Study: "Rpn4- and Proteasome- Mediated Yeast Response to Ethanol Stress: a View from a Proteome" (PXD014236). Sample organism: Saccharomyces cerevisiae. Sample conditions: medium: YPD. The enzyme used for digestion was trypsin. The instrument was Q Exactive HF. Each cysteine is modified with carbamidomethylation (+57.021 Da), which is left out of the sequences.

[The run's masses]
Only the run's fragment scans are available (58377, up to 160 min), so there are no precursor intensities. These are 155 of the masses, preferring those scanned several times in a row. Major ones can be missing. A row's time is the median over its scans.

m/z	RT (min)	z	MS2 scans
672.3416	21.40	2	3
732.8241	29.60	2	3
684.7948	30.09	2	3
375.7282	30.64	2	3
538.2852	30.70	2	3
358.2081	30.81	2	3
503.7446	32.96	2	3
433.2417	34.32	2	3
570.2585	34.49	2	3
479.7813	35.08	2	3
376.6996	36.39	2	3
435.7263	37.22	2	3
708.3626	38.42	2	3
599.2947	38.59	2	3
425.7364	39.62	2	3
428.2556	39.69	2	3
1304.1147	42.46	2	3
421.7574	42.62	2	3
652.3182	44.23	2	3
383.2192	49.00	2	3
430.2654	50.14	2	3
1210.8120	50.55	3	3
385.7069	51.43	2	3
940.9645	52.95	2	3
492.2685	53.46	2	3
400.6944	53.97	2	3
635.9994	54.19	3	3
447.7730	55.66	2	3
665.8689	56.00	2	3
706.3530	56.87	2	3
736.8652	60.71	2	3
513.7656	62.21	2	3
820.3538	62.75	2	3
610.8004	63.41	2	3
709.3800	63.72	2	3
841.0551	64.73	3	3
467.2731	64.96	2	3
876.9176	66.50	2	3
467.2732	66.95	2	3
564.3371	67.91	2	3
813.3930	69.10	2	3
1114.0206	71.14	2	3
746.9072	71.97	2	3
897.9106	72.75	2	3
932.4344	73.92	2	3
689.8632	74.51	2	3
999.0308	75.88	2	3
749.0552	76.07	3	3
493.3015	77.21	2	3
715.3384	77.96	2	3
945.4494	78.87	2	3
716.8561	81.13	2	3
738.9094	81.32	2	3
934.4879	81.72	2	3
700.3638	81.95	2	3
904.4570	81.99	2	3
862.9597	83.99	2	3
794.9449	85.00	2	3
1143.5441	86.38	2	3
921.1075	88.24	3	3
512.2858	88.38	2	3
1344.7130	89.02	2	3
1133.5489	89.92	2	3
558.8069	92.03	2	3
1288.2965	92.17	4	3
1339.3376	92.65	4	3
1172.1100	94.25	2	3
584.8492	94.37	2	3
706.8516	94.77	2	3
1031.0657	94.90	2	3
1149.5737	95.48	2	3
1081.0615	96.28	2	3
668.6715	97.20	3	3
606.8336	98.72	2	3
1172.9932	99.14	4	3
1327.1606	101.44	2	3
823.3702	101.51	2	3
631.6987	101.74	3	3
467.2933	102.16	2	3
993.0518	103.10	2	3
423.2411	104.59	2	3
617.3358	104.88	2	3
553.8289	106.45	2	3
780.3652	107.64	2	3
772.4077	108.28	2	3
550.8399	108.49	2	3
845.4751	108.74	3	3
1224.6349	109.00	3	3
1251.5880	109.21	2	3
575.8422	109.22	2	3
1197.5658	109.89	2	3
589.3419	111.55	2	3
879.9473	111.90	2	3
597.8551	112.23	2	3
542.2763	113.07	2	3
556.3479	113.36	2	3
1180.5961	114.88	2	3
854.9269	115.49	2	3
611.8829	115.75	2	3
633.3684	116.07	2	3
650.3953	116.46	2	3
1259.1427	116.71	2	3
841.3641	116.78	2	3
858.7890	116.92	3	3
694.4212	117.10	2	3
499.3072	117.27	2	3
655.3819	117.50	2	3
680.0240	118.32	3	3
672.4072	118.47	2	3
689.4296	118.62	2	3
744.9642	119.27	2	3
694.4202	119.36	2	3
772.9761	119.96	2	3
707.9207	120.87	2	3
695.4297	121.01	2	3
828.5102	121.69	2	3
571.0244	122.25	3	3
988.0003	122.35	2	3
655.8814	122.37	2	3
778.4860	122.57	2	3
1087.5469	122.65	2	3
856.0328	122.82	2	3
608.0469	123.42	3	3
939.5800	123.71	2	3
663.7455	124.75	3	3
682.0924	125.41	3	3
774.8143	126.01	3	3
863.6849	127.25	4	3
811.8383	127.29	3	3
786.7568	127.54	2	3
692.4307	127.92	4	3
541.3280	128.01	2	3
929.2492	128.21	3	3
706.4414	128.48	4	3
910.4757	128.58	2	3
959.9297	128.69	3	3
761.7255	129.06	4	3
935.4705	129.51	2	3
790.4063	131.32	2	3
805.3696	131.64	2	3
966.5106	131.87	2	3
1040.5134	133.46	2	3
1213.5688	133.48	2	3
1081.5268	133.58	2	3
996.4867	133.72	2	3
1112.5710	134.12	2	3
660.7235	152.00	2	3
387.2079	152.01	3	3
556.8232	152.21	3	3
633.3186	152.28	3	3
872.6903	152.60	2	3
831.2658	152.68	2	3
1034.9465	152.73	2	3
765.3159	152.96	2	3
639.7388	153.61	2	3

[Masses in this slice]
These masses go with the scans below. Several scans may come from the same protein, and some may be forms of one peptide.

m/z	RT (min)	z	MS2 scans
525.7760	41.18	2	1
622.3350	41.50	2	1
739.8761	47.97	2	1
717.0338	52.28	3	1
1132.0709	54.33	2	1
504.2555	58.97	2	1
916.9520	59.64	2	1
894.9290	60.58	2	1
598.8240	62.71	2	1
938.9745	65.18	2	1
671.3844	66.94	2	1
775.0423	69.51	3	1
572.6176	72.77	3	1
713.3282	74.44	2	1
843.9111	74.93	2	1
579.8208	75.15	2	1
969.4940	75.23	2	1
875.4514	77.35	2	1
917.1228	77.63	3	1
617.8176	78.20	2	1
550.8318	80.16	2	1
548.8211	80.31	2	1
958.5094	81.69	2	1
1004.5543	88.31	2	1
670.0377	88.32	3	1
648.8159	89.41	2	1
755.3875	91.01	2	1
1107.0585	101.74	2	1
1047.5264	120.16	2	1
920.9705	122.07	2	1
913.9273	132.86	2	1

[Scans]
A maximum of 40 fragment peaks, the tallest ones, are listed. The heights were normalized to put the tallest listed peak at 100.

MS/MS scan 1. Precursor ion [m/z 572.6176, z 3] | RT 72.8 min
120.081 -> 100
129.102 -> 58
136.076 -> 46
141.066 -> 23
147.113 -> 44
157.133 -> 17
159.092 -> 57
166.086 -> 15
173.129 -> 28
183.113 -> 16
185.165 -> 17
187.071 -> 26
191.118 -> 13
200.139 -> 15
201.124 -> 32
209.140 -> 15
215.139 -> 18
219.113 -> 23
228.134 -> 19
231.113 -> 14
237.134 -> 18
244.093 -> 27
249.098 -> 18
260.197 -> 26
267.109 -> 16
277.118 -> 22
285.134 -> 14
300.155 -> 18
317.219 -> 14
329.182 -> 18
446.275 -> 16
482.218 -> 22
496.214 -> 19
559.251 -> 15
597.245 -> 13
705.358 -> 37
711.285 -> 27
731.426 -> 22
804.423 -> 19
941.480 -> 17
Fragment matches: F immonium at 120.081 | y1-H2O at 129.102 | y1 at 147.113 | W immonium at 159.092 | GGE internal at 244.093 | y2 at 260.197 | y3 at 446.275 | y6 at 705.358 | y7 at 804.423 | y8 at 941.480
Best candidate: AGGEFALEHVSGDWLK
Estimated confidence: fairly confident, 90%

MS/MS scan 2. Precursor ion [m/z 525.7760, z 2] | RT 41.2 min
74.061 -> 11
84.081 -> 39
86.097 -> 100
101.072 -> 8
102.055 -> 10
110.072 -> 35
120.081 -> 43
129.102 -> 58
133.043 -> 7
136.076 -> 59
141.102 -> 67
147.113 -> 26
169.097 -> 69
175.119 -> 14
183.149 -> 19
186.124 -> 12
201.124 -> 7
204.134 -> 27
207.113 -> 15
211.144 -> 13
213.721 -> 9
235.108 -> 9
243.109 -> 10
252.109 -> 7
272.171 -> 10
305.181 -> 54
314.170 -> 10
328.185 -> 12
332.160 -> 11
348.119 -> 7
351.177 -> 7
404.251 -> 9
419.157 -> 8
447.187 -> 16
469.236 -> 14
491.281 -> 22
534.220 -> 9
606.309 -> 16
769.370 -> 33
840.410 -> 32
Fragment matches: T immonium at 74.061 | K-NH3 immonium at 84.081 | L/I immonium at 86.097 | y1-H2O at 129.102 | Y immonium at 136.076 | PA-CO internal at 141.102 | y1 at 147.113 | PA internal at 169.097 | a2 at 183.149 | y2-H2O at 186.124 | VT internal at 201.124 | y2 at 204.134 | AY-CO internal at 207.113 | b2 at 211.144 | AY internal at 235.108 | y3 at 305.181 | PAY internal at 332.160 | y4 at 404.251 | PAYD internal at 447.187 | y9^2 at 469.236 | y5 at 491.281 | PAYDS internal at 534.220 | y6 at 606.309 | y7 at 769.370 | y8 at 840.410
Best candidate: IPAYDSVTGK
Estimated confidence: confident, 99%

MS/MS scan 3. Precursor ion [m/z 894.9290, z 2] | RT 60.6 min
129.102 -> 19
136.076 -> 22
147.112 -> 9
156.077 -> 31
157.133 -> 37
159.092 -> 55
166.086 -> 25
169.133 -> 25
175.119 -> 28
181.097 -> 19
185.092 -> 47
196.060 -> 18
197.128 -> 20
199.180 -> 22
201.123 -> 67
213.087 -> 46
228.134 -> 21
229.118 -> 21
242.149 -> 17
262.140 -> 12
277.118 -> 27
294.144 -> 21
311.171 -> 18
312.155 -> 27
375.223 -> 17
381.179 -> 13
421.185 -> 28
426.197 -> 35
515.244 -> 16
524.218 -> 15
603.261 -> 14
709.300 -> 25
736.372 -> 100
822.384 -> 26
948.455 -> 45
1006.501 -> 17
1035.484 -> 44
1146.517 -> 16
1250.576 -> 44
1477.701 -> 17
Fragment matches: Y immonium at 136.076 | PV-CO internal at 169.133 | y1 at 175.119 | a2 at 185.092 | PV internal at 197.128 | LS internal at 201.123 | b2 at 213.087 | NL internal at 228.134 | b3-H2O at 294.144 | PVN internal at 311.171 | b3 at 312.155 | b4 at 426.197 | y7 at 736.372 | y9 at 948.455 | y10 at 1035.484 | y11-NH3 at 1146.517 | y12 at 1250.576 | y14 at 1477.701
Best candidate: DPVNLSQSPDGNGGLYR
Estimated confidence: confident, 99%

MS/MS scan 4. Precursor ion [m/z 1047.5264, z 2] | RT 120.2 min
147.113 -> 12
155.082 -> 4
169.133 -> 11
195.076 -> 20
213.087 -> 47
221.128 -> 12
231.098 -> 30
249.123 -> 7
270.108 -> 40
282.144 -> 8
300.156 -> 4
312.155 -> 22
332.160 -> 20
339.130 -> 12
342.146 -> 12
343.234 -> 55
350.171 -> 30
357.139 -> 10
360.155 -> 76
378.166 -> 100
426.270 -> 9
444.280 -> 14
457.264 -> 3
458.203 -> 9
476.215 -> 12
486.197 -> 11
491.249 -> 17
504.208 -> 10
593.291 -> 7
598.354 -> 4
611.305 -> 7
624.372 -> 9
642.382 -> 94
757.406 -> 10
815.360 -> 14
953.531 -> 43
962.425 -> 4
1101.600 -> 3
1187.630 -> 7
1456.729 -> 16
Fragment matches: y1 at 147.113 | PG internal at 155.082 | b2-H2O at 213.087 | TF-CO internal at 221.128 | b2 at 231.098 | TF internal at 249.123 | PGD internal at 270.108 | PTT-H2O internal at 282.144 | PTT internal at 300.156 | PVD internal at 312.155 | SFP internal at 332.160 | y3 at 343.234 | a3 at 350.171 | PGDS internal at 357.139 | b3-H2O at 360.155 | b3 at 378.166 | y4-H2O at 426.270 | y4 at 444.280 | b4 at 491.249 | PGDSF internal at 504.208 | PVDPTT internal at 611.305 | y6-H2O at 624.372 | y6 at 642.382 | y7 at 757.406 | y9 at 953.531 | y11 at 1187.630 | y14 at 1456.729
Best candidate: [Acetyl]-STFIFPGDSFPVDPTTPVK
Estimated confidence: confident, 99%

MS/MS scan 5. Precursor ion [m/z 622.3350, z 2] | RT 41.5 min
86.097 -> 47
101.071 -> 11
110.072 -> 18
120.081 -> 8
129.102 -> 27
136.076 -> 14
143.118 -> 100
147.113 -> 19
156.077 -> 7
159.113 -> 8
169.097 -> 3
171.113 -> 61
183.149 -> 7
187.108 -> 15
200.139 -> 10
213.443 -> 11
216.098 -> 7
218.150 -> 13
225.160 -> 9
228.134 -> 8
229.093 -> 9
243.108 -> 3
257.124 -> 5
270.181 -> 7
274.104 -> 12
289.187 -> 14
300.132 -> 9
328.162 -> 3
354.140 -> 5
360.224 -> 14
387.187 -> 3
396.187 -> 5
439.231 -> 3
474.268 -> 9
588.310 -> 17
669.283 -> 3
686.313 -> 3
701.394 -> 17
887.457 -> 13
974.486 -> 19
Fragment matches: L/I immonium at 86.097 | y1-H2O at 129.102 | a2 at 143.118 | y1 at 147.113 | VS-CO internal at 159.113 | VS-H2O internal at 169.097 | b2 at 171.113 | VS internal at 187.108 | y2-H2O at 200.139 | y2 at 218.150 | LN internal at 228.134 | NN internal at 229.093 | NAA internal at 257.124 | b3 at 270.181 | SGE internal at 274.104 | y3 at 289.187 | NNA internal at 300.132 | NAAA internal at 328.162 | y4 at 360.224 | SGEL internal at 387.187 | y5 at 474.268 | y6 at 588.310 | y7 at 701.394 | y9 at 887.457 | y10 at 974.486
Best candidate: GIVSGELNNAAAK
Estimated confidence: confident, 99%

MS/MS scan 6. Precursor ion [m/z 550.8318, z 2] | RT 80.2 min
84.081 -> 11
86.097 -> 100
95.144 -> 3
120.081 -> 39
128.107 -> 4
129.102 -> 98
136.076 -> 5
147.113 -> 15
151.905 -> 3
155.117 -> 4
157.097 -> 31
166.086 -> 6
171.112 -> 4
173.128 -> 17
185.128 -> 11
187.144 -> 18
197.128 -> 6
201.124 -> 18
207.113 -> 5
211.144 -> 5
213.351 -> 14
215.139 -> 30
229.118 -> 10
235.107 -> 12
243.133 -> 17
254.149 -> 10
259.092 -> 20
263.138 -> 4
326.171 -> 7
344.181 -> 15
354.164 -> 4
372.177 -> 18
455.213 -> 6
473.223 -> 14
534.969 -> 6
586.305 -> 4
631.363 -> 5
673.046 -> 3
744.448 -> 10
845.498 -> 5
Fragment matches: K-NH3 immonium at 84.081 | L/I immonium at 86.097 | a2 at 129.102 | y1 at 147.113 | b2 at 157.097 | VT-CO internal at 173.128 | TL-CO internal at 187.144 | TL-H2O internal at 197.128 | VT internal at 201.124 | TL internal at 215.139 | LE internal at 243.133 | EE internal at 259.092 | TLE-H2O internal at 326.171 | TLE internal at 344.181 | LEE-H2O internal at 354.164 | LEE internal at 372.177 | TLEE internal at 473.223 | y5 at 631.363 | y6 at 744.448 | y7 at 845.498
Best candidate: GVVTLEEILK
Estimated confidence: confident, 99%

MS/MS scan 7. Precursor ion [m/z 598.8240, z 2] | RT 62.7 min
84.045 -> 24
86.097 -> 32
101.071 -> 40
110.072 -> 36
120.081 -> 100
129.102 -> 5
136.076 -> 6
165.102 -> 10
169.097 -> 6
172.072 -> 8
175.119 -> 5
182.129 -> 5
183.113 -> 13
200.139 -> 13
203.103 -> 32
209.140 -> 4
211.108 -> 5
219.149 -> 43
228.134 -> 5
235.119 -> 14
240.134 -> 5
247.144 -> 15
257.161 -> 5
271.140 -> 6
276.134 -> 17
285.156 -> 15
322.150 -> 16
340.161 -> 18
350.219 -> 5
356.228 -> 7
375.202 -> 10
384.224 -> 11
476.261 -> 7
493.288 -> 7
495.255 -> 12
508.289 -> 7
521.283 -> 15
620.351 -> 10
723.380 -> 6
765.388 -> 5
Fragment matches: Q-NH3 immonium at 84.045 | L/I immonium at 86.097 | Q immonium at 101.071 | H immonium at 110.072 | F immonium at 120.081 | GN internal at 172.072 | QV-CO internal at 200.139 | y2 at 203.103 | a2 at 219.149 | QV internal at 228.134 | HP internal at 235.119 | b2 at 247.144 | VGN internal at 271.140 | FQ internal at 276.134 | QVG internal at 285.156 | y3-H2O at 322.150 | y3 at 340.161 | IVH internal at 350.219 | b3 at 375.202 | VGNI internal at 384.224 | y7 at 723.380
Best candidate: VFQVGNIVHPS
Estimated confidence: confident, 99%

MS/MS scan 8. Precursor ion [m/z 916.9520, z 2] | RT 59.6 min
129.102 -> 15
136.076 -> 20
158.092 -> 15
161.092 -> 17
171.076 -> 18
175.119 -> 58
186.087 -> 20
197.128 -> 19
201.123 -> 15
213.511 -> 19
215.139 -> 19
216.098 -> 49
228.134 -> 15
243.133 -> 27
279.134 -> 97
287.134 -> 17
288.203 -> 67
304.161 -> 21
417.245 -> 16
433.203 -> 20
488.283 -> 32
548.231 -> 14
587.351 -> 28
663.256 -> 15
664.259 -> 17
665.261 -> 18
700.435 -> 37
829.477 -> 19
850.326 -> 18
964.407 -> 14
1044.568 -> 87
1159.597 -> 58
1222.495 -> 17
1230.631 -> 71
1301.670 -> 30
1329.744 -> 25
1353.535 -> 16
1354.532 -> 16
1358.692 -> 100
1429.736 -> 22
Fragment matches: y1-NH3 at 158.092 | a2 at 161.092 | b2-H2O at 171.076 | y1 at 175.119 | NA internal at 186.087 | EL-CO internal at 215.139 | TN internal at 216.098 | EL internal at 243.133 | TNA internal at 287.134 | y2 at 288.203 | y3 at 417.245 | y4 at 488.283 | y5 at 587.351 | y6 at 700.435 | y7 at 829.477 | y9 at 1044.568 | y10 at 1159.597 | y11 at 1230.631 | y12 at 1301.670 | y13 at 1358.692 | y14 at 1429.736
Best candidate: TSTNAGAADSQELVAEIR
Estimated confidence: confident, 99%

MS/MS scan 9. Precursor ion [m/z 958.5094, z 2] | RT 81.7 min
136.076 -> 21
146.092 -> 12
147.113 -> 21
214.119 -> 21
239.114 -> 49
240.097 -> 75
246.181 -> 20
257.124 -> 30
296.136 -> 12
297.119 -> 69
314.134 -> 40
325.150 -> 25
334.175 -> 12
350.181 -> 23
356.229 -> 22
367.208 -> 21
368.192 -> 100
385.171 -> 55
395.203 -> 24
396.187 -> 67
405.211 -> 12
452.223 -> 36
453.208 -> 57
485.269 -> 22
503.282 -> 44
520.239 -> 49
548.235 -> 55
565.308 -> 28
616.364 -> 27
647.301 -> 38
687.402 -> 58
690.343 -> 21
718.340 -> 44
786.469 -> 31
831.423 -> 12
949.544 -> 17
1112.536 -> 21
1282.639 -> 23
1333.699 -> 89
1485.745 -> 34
Fragment matches: Y immonium at 136.076 | y1 at 147.113 | GVG internal at 214.119 | b2-H2O at 239.114 | b2-NH3 at 240.097 | y2 at 246.181 | b2 at 257.124 | b3-H2O at 296.136 | b3-NH3 at 297.119 | PTD internal at 314.134 | AYV internal at 334.175 | y3-H2O at 356.229 | PTDA internal at 385.171 | b4-H2O at 395.203 | b4-NH3 at 396.187 | AYVA internal at 405.211 | b5-H2O at 452.223 | b5-NH3 at 453.208 | y4-H2O at 485.269 | y4 at 503.282 | PTDAY internal at 548.235 | b6-H2O at 565.308 | y5 at 616.364 | PTDAYV internal at 647.301 | y6 at 687.402 | y7 at 786.469 | b11-H2O at 1112.536 | b13-H2O at 1282.639 | y12 at 1333.699
Best candidate: QQGVGLPTDAYVAIEQVK
Estimated confidence: confident, 99%

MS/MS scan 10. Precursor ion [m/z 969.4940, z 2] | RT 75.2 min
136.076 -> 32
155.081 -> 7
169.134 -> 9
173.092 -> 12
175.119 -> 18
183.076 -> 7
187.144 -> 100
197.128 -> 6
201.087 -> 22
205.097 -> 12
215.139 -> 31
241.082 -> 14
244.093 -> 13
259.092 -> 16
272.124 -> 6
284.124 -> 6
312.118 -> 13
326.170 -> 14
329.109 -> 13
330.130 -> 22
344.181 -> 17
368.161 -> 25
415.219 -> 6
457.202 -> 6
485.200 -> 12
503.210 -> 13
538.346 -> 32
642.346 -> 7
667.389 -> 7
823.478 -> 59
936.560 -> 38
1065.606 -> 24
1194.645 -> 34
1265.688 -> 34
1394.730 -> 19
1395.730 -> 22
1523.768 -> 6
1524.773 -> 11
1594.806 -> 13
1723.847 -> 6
Fragment matches: EA-CO internal at 173.092 | y1 at 175.119 | EA-H2O internal at 183.076 | a2 at 187.144 | b2-H2O at 197.128 | EA internal at 201.087 | b2 at 215.139 | EE-H2O internal at 241.082 | EE internal at 259.092 | EAE-H2O internal at 312.118 | b3-H2O at 326.170 | EAE internal at 330.130 | b3 at 344.181 | b4 at 415.219 | y4 at 538.346 | y5 at 667.389 | y7 at 823.478 | y8 at 936.560 | y9 at 1065.606 | y10 at 1194.645 | y11 at 1265.688 | y12 at 1394.730 | y12+i at 1395.730 | y13 at 1523.768 | y13+i at 1524.773 | y14 at 1594.806 | y15 at 1723.847
Best candidate: TIEAEEAEEIGVEHLLR
Estimated confidence: confident, 99%

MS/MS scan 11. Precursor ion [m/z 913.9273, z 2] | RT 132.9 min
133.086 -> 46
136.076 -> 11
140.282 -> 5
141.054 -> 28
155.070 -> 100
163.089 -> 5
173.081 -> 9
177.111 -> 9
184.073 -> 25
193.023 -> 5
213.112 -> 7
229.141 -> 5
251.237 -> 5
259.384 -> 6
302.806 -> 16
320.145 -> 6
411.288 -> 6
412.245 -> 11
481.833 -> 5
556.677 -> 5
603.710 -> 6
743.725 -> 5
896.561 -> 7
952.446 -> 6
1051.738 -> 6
Fragment matches: -
Best candidate: no peptide assigned

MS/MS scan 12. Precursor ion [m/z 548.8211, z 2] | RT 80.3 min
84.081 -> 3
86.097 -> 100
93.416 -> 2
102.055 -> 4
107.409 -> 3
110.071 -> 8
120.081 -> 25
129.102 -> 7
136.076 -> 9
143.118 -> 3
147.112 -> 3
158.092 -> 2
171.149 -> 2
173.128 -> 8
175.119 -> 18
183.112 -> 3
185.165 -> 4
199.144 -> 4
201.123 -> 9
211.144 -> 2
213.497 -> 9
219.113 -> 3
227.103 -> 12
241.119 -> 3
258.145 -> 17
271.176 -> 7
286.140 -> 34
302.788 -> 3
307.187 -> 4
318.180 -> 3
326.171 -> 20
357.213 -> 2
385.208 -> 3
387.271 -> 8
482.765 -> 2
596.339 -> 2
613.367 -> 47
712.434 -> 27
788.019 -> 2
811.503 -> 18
Fragment matches: L/I immonium at 86.097 | E immonium at 102.055 | y1-NH3 at 158.092 | VV-CO internal at 171.149 | y1 at 175.119 | VV internal at 199.144 | PE internal at 227.103 | a3 at 258.145 | y2-NH3 at 271.176 | b3 at 286.140 | y5^2 at 307.187 | VPE internal at 326.171 | a4 at 357.213 | b4 at 385.208 | y3 at 387.271 | y5-NH3 at 596.339 | y5 at 613.367 | y6 at 712.434 | y7 at 811.503
Best candidate: DGLVVPEVLR
Estimated confidence: confident, 99%

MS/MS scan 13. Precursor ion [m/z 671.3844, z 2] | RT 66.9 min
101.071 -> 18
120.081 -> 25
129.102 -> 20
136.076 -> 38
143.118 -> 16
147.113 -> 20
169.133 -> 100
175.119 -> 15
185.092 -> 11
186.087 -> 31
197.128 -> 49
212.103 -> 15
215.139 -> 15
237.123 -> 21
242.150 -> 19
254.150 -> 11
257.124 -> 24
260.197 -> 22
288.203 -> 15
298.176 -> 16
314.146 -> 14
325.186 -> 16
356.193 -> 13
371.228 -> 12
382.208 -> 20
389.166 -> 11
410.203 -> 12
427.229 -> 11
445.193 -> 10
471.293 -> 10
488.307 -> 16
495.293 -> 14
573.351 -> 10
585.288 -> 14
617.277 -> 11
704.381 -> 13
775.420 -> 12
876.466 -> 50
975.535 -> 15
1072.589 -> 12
Fragment matches: y1-H2O at 129.102 | a2 at 143.118 | y1 at 147.113 | GVP internal at 254.150 | y2 at 260.197 | PVT internal at 298.176 | y3-H2O at 371.228 | TATD internal at 389.166 | TDVE internal at 445.193 | y4 at 488.307 | PVTATD internal at 585.288 | y6 at 704.381 | y7 at 775.420 | y8 at 876.466 | y9 at 975.535 | y10 at 1072.589
Best candidate: LGVPVTATDVEIK
Estimated confidence: confident, 99%

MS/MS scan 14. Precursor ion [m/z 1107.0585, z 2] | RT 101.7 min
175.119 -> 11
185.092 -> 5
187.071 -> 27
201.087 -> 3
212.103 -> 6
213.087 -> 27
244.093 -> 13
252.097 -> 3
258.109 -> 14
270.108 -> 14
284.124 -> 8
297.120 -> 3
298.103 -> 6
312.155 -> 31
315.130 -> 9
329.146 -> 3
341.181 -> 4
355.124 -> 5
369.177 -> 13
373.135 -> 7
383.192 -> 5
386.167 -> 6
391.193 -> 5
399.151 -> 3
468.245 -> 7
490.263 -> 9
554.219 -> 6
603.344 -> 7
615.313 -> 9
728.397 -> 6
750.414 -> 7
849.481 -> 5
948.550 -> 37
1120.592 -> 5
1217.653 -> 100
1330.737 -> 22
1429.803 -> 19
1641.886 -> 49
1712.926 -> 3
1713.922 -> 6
Fragment matches: y1 at 175.119 | PD-CO internal at 185.092 | b2 at 187.071 | EA internal at 201.087 | PD internal at 213.087 | DQ internal at 244.093 | b3 at 258.109 | PGD internal at 270.108 | APD internal at 284.124 | PDV internal at 312.155 | ADQ internal at 315.130 | b4-H2O at 355.124 | PGDV internal at 369.177 | b4 at 373.135 | APDV internal at 383.192 | ADQA internal at 386.167 | y3 at 391.193 | PGDVV internal at 468.245 | y4 at 490.263 | b6-H2O at 554.219 | y5 at 603.344 | PGDVVF internal at 615.313 | y6 at 750.414 | y7 at 849.481 | y8 at 948.550 | y10 at 1120.592 | y11 at 1217.653 | y12 at 1330.737 | y13 at 1429.803 | y15 at 1641.886 | y16 at 1712.926
Best candidate: GEADQAPDVIPGDVVFIVSER
Estimated confidence: confident, 99%

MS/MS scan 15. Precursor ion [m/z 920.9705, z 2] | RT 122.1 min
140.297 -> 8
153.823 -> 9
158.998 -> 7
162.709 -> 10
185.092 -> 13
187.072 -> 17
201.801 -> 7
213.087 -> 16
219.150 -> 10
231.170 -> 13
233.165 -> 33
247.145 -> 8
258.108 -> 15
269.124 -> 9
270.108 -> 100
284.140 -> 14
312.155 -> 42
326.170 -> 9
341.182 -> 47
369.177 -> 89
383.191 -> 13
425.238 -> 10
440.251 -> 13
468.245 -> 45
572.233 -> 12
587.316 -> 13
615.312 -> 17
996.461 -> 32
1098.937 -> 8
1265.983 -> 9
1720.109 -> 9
Against scan 14, this peptide measures about 372.18 Da lighter. Shared peaks include that scan's b2 and b3. Moved by the same mass: that scan's y5 to 231.170 (y2 here).
Fragment matches: b2 at 187.072 | y2 at 231.170 | b3 at 258.108 | b6 at 572.233 | b10 at 996.461
Best candidate: GEADQAPDVIPGDVVFIV
Estimated confidence: fairly confident, 85%

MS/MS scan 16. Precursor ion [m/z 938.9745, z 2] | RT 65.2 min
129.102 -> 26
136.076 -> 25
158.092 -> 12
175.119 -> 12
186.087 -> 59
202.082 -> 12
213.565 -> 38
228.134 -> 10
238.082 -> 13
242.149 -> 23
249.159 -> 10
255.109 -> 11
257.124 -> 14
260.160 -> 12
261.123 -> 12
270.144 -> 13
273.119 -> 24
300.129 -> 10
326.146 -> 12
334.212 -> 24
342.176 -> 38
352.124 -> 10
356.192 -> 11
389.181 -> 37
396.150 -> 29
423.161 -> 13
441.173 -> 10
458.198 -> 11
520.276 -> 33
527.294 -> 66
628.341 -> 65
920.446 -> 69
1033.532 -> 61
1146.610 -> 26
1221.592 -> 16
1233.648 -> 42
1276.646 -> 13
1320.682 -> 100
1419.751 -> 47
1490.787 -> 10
Fragment matches: Y immonium at 136.076 | a2 at 158.092 | y1 at 175.119 | b2 at 186.087 | NS internal at 202.082 | ANS-H2O internal at 255.109 | TPA internal at 270.144 | ANS internal at 273.119 | b3 at 300.129 | y3-NH3 at 342.176 | b5-NH3 at 441.173 | b5 at 458.198 | y5 at 527.294 | y6 at 628.341 | y8 at 920.446 | y9 at 1033.532 | y10 at 1146.610 | y11 at 1233.648 | y12 at 1320.682 | y13 at 1419.751 | y14 at 1490.787
Best candidate: NANSAVSSIIYETPAPSR
Estimated confidence: confident, 99%

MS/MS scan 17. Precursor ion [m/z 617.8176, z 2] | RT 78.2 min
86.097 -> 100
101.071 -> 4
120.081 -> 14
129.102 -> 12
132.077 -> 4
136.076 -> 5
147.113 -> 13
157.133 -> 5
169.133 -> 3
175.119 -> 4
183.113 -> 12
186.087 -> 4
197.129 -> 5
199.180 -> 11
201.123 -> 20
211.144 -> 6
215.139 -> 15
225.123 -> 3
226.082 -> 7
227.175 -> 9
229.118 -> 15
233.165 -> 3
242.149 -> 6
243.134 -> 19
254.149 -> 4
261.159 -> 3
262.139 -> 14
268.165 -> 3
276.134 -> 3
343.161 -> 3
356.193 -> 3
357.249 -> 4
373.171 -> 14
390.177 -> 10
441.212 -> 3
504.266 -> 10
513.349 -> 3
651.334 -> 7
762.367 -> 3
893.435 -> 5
Fragment matches: L/I immonium at 86.097 | Q immonium at 101.071 | F immonium at 120.081 | y1-H2O at 129.102 | y1 at 147.113 | a2 at 201.123 | IE-CO internal at 215.139 | IE-H2O internal at 225.123 | b2 at 229.118 | FI-CO internal at 233.165 | IE internal at 243.134 | FI internal at 261.159 | y2 at 262.139 | QF internal at 276.134 | DIN internal at 343.161 | INQ internal at 356.193 | y3-H2O at 373.171 | NQF internal at 390.177 | y4 at 504.266 | y5 at 651.334 | y6-NH3 at 762.367 | y7 at 893.435
Best candidate: LDINQFIEDK
Estimated confidence: confident, 99%

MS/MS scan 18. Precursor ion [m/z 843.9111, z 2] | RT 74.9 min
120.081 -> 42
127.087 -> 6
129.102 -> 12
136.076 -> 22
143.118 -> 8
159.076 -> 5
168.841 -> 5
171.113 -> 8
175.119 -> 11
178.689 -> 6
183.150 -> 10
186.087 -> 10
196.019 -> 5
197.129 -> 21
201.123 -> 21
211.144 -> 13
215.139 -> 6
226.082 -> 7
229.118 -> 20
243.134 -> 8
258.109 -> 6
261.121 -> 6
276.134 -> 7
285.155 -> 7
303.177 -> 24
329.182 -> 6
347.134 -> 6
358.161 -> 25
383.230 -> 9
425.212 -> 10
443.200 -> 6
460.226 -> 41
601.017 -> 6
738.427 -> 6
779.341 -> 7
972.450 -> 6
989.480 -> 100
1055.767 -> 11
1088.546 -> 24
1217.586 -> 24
Fragment matches: F immonium at 120.081 | GI-CO internal at 143.118 | GI internal at 171.113 | y1 at 175.119 | PI-CO internal at 183.150 | b2 at 186.087 | VP internal at 197.129 | EV-CO internal at 201.123 | PI internal at 211.144 | IE-CO internal at 215.139 | EV internal at 229.118 | IE internal at 243.134 | NGI internal at 285.155 | y4-NH3 at 443.200 | y4 at 460.226 | y7 at 779.341 | y9-NH3 at 972.450 | y9 at 989.480 | y10 at 1088.546 | y11 at 1217.586
Best candidate: ANNGIEVPIFGDNGNR
Estimated confidence: fairly confident, 90%

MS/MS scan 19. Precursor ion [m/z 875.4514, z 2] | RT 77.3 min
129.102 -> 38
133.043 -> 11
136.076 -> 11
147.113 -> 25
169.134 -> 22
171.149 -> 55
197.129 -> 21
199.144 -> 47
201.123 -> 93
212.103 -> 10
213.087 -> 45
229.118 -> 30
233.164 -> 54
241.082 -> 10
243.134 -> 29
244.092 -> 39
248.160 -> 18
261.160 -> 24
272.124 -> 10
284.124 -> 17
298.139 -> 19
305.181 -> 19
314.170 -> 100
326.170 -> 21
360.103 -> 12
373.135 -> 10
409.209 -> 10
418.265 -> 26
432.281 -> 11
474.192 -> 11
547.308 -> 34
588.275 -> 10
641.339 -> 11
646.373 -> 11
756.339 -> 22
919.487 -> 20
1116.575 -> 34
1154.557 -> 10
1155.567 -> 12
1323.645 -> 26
Fragment matches: y1-H2O at 129.102 | C(cam) immonium at 133.043 | y1 at 147.113 | a2 at 171.149 | b2 at 199.144 | y2-NH3 at 201.123 | DI internal at 229.118 | EL internal at 243.134 | y3 at 305.181 | b3 at 314.170 | y4 at 418.265 | y5 at 547.308 | y6 at 646.373 | y8 at 919.487 | y12 at 1323.645
Best candidate: VVDISETSCIVELSAK
Estimated confidence: confident, 99%

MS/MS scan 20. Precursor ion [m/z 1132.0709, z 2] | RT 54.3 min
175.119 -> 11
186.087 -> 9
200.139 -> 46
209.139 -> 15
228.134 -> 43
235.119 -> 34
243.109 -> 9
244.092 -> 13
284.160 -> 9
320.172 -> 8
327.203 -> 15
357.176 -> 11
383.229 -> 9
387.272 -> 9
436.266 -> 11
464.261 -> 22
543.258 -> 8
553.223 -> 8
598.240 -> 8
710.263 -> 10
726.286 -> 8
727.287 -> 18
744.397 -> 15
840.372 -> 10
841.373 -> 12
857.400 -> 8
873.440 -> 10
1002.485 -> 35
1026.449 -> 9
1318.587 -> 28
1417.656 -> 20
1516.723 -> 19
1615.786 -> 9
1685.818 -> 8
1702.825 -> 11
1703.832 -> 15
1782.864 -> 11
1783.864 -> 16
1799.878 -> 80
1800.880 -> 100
Fragment matches: y1 at 175.119 | a2 at 200.139 | b2 at 228.134 | HP internal at 235.119 | EN internal at 244.092 | PSV internal at 284.160 | b3 at 327.203 | NEL internal at 357.176 | PSVV internal at 383.229 | y3 at 387.272 | a4 at 436.266 | b4 at 464.261 | y6 at 744.397 | y7 at 873.440 | y8 at 1002.485 | y11 at 1318.587 | y12 at 1417.656 | y13 at 1516.723 | y14 at 1615.786 | y15 at 1702.825 | y15+i at 1703.832 | y16-NH3 at 1782.864 | y16-NH3+i at 1783.864 | y16 at 1799.878 | y16+i at 1800.880
Best candidate: NIVHPSVVVSNDEENNELVR
Estimated confidence: confident, 99%

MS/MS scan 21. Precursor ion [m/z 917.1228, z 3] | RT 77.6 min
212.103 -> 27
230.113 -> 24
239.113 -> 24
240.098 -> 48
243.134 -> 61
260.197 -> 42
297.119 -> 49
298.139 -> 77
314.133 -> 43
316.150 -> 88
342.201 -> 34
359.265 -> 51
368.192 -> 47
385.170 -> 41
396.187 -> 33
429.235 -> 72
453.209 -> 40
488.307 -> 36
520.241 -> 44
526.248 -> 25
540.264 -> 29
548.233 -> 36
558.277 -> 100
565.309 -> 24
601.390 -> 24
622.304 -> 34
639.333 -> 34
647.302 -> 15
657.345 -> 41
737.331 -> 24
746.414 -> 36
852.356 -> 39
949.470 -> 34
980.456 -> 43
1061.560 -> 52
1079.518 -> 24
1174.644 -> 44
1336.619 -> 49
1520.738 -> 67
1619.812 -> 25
Against scan 9, this peptide measures about 833.34 Da heavier. Shifted by that mass: that scan's y1 to 980.456 (y9 here), y2 to 1079.518 (y10 here), y4 to 1336.619 (y12 here), y6 to 1520.738 (y14 here), y7 to 1619.812 (y15 here).
Fragment matches: b2-H2O at 239.113 | b2-NH3 at 240.098 | b3-NH3 at 297.119 | PTD internal at 314.133 | PTDA internal at 385.170 | b4-NH3 at 396.187 | b5-NH3 at 453.209 | y10^2 at 540.264 | PTDAY internal at 548.233 | b6-H2O at 565.309 | y6 at 622.304 | PTDAYV internal at 647.302 | y7 at 737.331 | y8 at 852.356 | b10-H2O at 949.470 | y9 at 980.456 | y10 at 1079.518 | y12 at 1336.619 | y14 at 1520.738 | y15 at 1619.812
Best candidate: QQGVGLPTDAYVAIEQVKDDGTSTEK
Estimated confidence: fairly confident, 90%

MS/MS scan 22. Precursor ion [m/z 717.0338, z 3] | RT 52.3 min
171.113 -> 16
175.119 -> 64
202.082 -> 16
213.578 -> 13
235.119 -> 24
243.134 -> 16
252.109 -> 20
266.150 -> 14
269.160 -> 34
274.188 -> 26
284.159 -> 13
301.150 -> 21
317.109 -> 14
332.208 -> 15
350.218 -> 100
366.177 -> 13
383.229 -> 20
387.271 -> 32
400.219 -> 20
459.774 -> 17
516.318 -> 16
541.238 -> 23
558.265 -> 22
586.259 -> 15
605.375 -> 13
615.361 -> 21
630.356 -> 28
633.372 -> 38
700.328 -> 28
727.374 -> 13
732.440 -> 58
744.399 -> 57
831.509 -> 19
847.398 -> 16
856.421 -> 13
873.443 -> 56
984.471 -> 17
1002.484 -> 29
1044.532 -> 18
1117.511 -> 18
Compared with scan 20, the neutral mass is about 114.05 Da lighter. The peaks in common include scan 20's y1, y3, y6, y7 and y8. Moved by the same mass: scan 20's b4 to 350.218 (b3 here).
Fragment matches: y1 at 175.119 | SN internal at 202.082 | HP internal at 235.119 | EL internal at 243.134 | PSV-H2O internal at 266.150 | y2 at 274.188 | PSV internal at 284.159 | VSN internal at 301.150 | SND internal at 317.109 | b3-H2O at 332.208 | b3 at 350.218 | PSVV internal at 383.229 | y3 at 387.271 | VVSN internal at 400.219 | b9^2 at 459.774 | y4 at 516.318 | a6 at 605.375 | b6-H2O at 615.361 | y5 at 630.356 | b6 at 633.372 | y12-H2O^2 at 700.328 | y6-NH3 at 727.374 | b7 at 732.440 | y6 at 744.399 | b8 at 831.509 | y7-NH3 at 856.421 | y7 at 873.443 | y8-H2O at 984.471 | y8 at 1002.484 | y9 at 1117.511
Best candidate: IVHPSVVVSNDEENNELVR
Estimated confidence: confident, 99%

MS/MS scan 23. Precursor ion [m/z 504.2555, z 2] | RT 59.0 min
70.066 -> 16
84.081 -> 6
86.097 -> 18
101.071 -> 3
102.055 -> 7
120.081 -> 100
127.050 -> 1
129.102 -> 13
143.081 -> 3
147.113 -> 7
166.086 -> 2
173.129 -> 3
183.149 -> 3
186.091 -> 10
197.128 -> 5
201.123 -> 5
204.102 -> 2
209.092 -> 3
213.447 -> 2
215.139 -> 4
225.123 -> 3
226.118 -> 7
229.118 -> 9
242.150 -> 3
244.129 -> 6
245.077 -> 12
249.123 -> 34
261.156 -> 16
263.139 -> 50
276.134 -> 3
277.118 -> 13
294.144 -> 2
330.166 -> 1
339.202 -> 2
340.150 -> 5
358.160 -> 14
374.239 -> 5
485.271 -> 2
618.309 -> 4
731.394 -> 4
Fragment matches: K-NH3 immonium at 84.081 | L/I immonium at 86.097 | E immonium at 102.055 | F immonium at 120.081 | y1-H2O at 129.102 | y1 at 147.113 | LD-CO internal at 201.123 | LD internal at 229.118 | y2-NH3 at 244.129 | DE internal at 245.077 | a2 at 249.123 | y2 at 261.156 | b2 at 277.118 | ELD-H2O internal at 340.150 | ELD internal at 358.160 | y3 at 374.239 | y4-H2O at 485.271 | y5 at 618.309 | y6 at 731.394
Best candidate: FELDELNK
Estimated confidence: confident, 99%

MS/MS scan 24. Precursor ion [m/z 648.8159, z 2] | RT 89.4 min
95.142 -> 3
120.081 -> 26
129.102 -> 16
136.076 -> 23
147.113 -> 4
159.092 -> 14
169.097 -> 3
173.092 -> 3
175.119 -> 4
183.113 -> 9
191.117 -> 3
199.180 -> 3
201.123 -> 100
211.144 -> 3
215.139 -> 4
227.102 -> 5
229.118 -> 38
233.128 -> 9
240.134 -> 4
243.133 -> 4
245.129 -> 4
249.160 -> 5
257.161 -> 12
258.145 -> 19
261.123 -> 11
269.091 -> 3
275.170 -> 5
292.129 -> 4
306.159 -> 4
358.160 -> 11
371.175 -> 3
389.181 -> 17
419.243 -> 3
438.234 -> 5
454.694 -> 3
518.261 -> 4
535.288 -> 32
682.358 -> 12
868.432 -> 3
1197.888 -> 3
Fragment matches: F immonium at 120.081 | y1-H2O at 129.102 | Y immonium at 136.076 | y1 at 147.113 | W immonium at 159.092 | a2 at 201.123 | LE-CO internal at 215.139 | b2 at 229.118 | PY-CO internal at 233.128 | LE internal at 243.133 | FP internal at 245.129 | y2-H2O at 257.161 | y2-NH3 at 258.145 | PY internal at 261.123 | y2 at 275.170 | YQ internal at 292.129 | b3 at 358.160 | PYQ internal at 389.181 | y3 at 438.234 | y4-NH3 at 518.261 | y4 at 535.288 | y5 at 682.358 | y6 at 868.432
Best candidate: DLEAWFPYQK
Estimated confidence: confident, 99%

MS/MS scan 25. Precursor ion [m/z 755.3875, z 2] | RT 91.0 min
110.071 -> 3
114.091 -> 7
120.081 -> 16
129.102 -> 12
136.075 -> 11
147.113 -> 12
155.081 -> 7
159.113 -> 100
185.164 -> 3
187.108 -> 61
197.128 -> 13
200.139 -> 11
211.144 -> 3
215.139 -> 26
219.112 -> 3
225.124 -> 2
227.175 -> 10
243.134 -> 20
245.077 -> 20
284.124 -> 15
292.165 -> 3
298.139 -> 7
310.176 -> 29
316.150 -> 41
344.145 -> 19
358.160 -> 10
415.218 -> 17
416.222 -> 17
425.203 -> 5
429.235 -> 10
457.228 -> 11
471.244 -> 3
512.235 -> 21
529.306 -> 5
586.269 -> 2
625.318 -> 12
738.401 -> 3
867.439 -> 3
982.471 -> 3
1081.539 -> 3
Fragment matches: y1-H2O at 129.102 | Y immonium at 136.075 | y1 at 147.113 | a2 at 159.113 | b2 at 187.108 | EI-CO internal at 215.139 | EI-H2O internal at 225.124 | II internal at 227.175 | EI internal at 243.134 | DE internal at 245.077 | y2-H2O at 292.165 | b3-H2O at 298.139 | y2 at 310.176 | b3 at 316.150 | VDE internal at 344.145 | DEI internal at 358.160 | y3 at 425.203 | b4 at 429.235 | EIVD internal at 457.228 | DEII internal at 471.244 | y4 at 512.235 | y5 at 625.318 | y6 at 738.401 | y7 at 867.439 | y8 at 982.471 | y9 at 1081.539
Best candidate: SVEIVDEIISDYK
Estimated confidence: confident, 99%

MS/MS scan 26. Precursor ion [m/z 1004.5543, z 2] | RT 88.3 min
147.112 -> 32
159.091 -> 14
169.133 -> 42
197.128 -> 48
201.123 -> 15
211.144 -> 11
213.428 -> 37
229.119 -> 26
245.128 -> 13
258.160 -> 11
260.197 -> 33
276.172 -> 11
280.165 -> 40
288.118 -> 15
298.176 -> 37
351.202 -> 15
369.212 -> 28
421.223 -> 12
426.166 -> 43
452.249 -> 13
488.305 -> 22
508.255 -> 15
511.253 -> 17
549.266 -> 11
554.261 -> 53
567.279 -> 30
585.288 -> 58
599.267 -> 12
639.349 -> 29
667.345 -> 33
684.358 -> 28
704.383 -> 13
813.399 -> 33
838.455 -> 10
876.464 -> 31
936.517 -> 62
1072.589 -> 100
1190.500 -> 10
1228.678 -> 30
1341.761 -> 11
Relative to scan 13, the neutral mass is about 666.34 Da heavier. Shared peaks include scan 13's y1, y2, y4, y6, y8 and y10.
Fragment matches: y1 at 147.112 | VP-CO internal at 169.133 | VP internal at 197.128 | VT internal at 201.123 | DI internal at 229.119 | b2-H2O at 258.160 | y2 at 260.197 | b2 at 276.172 | PVT-H2O internal at 280.165 | ATD internal at 288.118 | PVT internal at 298.176 | PVTA internal at 369.212 | b3-H2O at 421.223 | FYD internal at 426.166 | y4 at 488.305 | b4 at 554.261 | PVTATD internal at 585.288 | a5 at 639.349 | b5 at 667.345 | y6 at 704.383 | y8 at 876.464 | b8 at 936.517 | y10 at 1072.589 | y12 at 1228.678 | y13 at 1341.761
Best candidate: KFYDILGVPVTATDVEIK
Estimated confidence: confident, 99%

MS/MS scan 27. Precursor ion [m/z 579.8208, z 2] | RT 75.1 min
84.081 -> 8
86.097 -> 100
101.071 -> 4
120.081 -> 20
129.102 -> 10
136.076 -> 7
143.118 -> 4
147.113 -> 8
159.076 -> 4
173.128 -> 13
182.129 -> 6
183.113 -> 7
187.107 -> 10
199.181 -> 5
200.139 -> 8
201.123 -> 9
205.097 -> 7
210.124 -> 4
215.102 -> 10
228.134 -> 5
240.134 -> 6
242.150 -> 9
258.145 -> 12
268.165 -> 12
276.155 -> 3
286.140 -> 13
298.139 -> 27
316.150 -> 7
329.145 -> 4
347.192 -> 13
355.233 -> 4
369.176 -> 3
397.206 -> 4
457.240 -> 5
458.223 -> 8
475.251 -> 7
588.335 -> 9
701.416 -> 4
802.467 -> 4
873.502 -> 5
Fragment matches: -
Best candidate: unknown

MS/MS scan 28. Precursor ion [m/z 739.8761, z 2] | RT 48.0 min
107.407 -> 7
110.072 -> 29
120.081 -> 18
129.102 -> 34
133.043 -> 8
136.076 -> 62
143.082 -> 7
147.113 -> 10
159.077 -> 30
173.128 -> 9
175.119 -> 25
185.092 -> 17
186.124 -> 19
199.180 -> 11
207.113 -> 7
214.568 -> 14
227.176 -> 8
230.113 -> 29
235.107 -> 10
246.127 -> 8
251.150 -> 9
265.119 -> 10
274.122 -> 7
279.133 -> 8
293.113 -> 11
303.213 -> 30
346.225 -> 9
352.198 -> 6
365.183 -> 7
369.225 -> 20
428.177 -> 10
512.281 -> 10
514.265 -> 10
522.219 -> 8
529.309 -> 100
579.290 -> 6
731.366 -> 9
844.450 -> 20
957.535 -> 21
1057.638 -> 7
Fragment matches: Y immonium at 136.076 | AA internal at 143.082 | b2 at 159.077 | y1 at 175.119 | IL-CO internal at 199.180 | AY-CO internal at 207.113 | IL internal at 227.176 | b3 at 230.113 | AY internal at 235.107 | YE-CO internal at 265.119 | YE internal at 293.113 | y2 at 303.213 | y4-NH3 at 512.281 | b5 at 522.219 | y4 at 529.309 | y6 at 731.366 | y7 at 844.450 | y8 at 957.535
Best candidate: SAAYEILSDPEKR
Estimated confidence: confident, 99%

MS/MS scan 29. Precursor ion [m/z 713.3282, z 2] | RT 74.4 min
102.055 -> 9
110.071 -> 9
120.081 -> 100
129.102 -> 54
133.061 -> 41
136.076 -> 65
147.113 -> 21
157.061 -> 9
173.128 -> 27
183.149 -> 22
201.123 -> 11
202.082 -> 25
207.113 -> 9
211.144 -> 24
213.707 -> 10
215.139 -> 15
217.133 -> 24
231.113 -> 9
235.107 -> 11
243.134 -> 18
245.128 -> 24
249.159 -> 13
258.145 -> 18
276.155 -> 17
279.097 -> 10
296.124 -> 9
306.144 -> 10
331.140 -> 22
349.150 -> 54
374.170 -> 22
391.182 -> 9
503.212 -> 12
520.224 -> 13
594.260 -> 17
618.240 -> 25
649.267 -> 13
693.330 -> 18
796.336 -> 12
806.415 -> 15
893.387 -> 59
Fragment matches: E immonium at 102.055 | F immonium at 120.081 | y1-H2O at 129.102 | y1 at 147.113 | LP-CO internal at 183.149 | b2 at 202.082 | SF-CO internal at 207.113 | LP internal at 211.144 | PF-CO internal at 217.133 | SF internal at 235.107 | PF internal at 245.128 | y2-H2O at 258.145 | y2 at 276.155 | SFA internal at 306.144 | b3-H2O at 331.140 | b3 at 349.150 | PFE internal at 374.170 | y3 at 391.182 | PFEE internal at 503.212 | y4 at 520.224 | PFEED internal at 618.240 | y5 at 649.267 | y6 at 796.336 | y7 at 893.387
Best candidate: NSFALPFEEDEK
Estimated confidence: confident, 99%

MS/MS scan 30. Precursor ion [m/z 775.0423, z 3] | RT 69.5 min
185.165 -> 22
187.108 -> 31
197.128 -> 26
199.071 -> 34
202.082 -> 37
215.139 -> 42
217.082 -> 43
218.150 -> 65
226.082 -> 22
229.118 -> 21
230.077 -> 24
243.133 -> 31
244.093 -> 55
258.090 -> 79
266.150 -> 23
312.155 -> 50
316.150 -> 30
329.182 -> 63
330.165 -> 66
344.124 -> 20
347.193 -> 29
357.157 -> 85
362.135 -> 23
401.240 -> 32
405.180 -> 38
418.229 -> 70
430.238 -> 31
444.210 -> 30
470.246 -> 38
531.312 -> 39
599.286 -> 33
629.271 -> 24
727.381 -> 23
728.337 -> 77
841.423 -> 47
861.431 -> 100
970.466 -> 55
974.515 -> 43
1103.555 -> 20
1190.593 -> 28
Fragment matches: SE-H2O internal at 199.071 | SN internal at 202.082 | IE-CO internal at 215.139 | SE internal at 217.082 | y2 at 218.150 | b2-H2O at 226.082 | IE internal at 243.133 | b2 at 244.093 | PC internal at 258.090 | y3-H2O at 329.182 | y3-NH3 at 330.165 | y3 at 347.193 | PCV internal at 357.157 | y4 at 418.229 | EISN internal at 444.210 | PCVI internal at 470.246 | y5 at 531.312 | PCVIE internal at 599.286 | b5 at 629.271 | b6 at 728.337 | b7 at 841.423 | y8 at 861.431 | b8 at 970.466 | y9 at 974.515 | y10 at 1103.555 | y11 at 1190.593
Best candidate: NEKPCVIEYSEISNELAEAK
Estimated confidence: confident, 99%

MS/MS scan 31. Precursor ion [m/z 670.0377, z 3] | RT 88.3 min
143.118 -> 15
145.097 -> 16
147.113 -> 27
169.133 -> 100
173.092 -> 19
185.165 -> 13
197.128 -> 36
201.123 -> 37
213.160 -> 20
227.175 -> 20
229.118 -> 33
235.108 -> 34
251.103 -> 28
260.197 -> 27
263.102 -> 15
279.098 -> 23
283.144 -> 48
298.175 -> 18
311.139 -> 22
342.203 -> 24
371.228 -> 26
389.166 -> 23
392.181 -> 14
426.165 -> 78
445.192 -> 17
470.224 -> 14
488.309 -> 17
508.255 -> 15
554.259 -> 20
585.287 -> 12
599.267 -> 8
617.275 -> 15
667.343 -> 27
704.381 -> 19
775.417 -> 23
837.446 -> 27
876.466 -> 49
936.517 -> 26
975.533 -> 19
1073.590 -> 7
Same neutral mass as scan 26, at another charge and at about the same time. The peaks in common include that scan's b4, b5, b8, y1, y2, y4, y6 and y8.
Fragment matches: y1 at 147.113 | y2 at 260.197 | PVT internal at 298.175 | DIL internal at 342.203 | y3-H2O at 371.228 | TATD internal at 389.166 | YDI internal at 392.181 | FYD internal at 426.165 | TDVE internal at 445.192 | y4 at 488.309 | b4 at 554.259 | PVTATD internal at 585.287 | b5 at 667.343 | y6 at 704.381 | y7 at 775.417 | b7 at 837.446 | y8 at 876.466 | b8 at 936.517 | y9 at 975.533
Best candidate: KFYDILGVPVTATDVEIK
Estimated confidence: confident, 99%

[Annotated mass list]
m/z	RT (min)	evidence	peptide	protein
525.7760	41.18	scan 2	IPAYDSVTGK	QRI1
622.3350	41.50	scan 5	GIVSGELNNAAAK	SES1
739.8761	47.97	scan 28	SAAYEILSDPEKR	YDJ1
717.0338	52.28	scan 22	IVHPSVVVSNDEENNELVR	SES1
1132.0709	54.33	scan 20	NIVHPSVVVSNDEENNELVR	SES1
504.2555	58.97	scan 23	FELDELNK	SES1
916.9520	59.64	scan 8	TSTNAGAADSQELVAEIR	ILV6
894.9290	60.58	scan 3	DPVNLSQSPDGNGGLYR	QRI1
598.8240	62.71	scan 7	VFQVGNIVHPS	SES1
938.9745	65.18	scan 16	NANSAVSSIIYETPAPSR	ILV6
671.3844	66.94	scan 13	LGVPVTATDVEIK	YDJ1
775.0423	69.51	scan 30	NEKPCVIEYSEISNELAEAK	QRI1
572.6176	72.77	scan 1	AGGEFALEHVSGDWLK	YDJ1
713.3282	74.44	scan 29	NSFALPFEEDEK	RPN8
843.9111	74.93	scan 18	ANNGIEVPIFGDNGNR	SKN7
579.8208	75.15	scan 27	unknown	-
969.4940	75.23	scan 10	TIEAEEAEEIGVEHLLR	RPN8
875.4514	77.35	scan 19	VVDISETSCIVELSAK	ILV6
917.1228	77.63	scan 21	QQGVGLPTDAYVAIEQVKDDGTSTEK	RPN8
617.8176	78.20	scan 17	LDINQFIEDK	SES1
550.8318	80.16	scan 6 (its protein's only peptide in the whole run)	GVVTLEEILK	COQ11 (rests on one peptide)
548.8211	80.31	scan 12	DGLVVPEVLR	SES1
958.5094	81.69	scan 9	QQGVGLPTDAYVAIEQVK	RPN8
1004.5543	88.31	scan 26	KFYDILGVPVTATDVEIK	YDJ1
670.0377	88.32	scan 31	KFYDILGVPVTATDVEIK	YDJ1
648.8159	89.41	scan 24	DLEAWFPYQK	SES1
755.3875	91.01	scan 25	SVEIVDEIISDYK	SES1
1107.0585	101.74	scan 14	GEADQAPDVIPGDVVFIVSER	YDJ1
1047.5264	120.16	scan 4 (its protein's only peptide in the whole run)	[Acetyl]-STFIFPGDSFPVDPTTPVK	RRP40 (rests on one peptide)
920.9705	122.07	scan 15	GEADQAPDVIPGDVVFIV	YDJ1
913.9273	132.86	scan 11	unknown	-

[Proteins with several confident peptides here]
- Scans 1, 13, 14, 15, 26, 28 and 31: 6 peptides of Mitochondrial protein import protein MAS5 (YDJ1, P25491). These scans cover residues 6-23, 51-63, 234-254 and 279-294 of its 409 residues.
- Scans 2, 3 and 30: 3 peptides of UDP-N-acetylglucosamine pyrophosphorylase (QRI1, P43123). These scans cover residues 211-227, 295-314 and 357-366 of its 477 residues.
- Scans 5, 7, 12, 17, 20, 22, 23, 24 and 25: 9 peptides of Serine--tRNA ligase, cytoplasmic (SES1, P07284). These scans cover residues 2-11, 28-40, 47-54, 105-129, 338-350, 353-362 and 423-432 of its 462 residues.
- Scans 8, 16 and 19: 3 peptides of Acetolactate synthase small subunit, mitochondrial (ILV6, P25605). These scans cover residues 55-72, 183-200 and 236-251 of its 309 residues.
- Scans 9, 10, 21 and 29: 4 peptides of 26S proteasome regulatory subunit RPN8 (RPN8, Q08723). These scans cover residues 50-61, 127-152 and 160-176 of its 338 residues.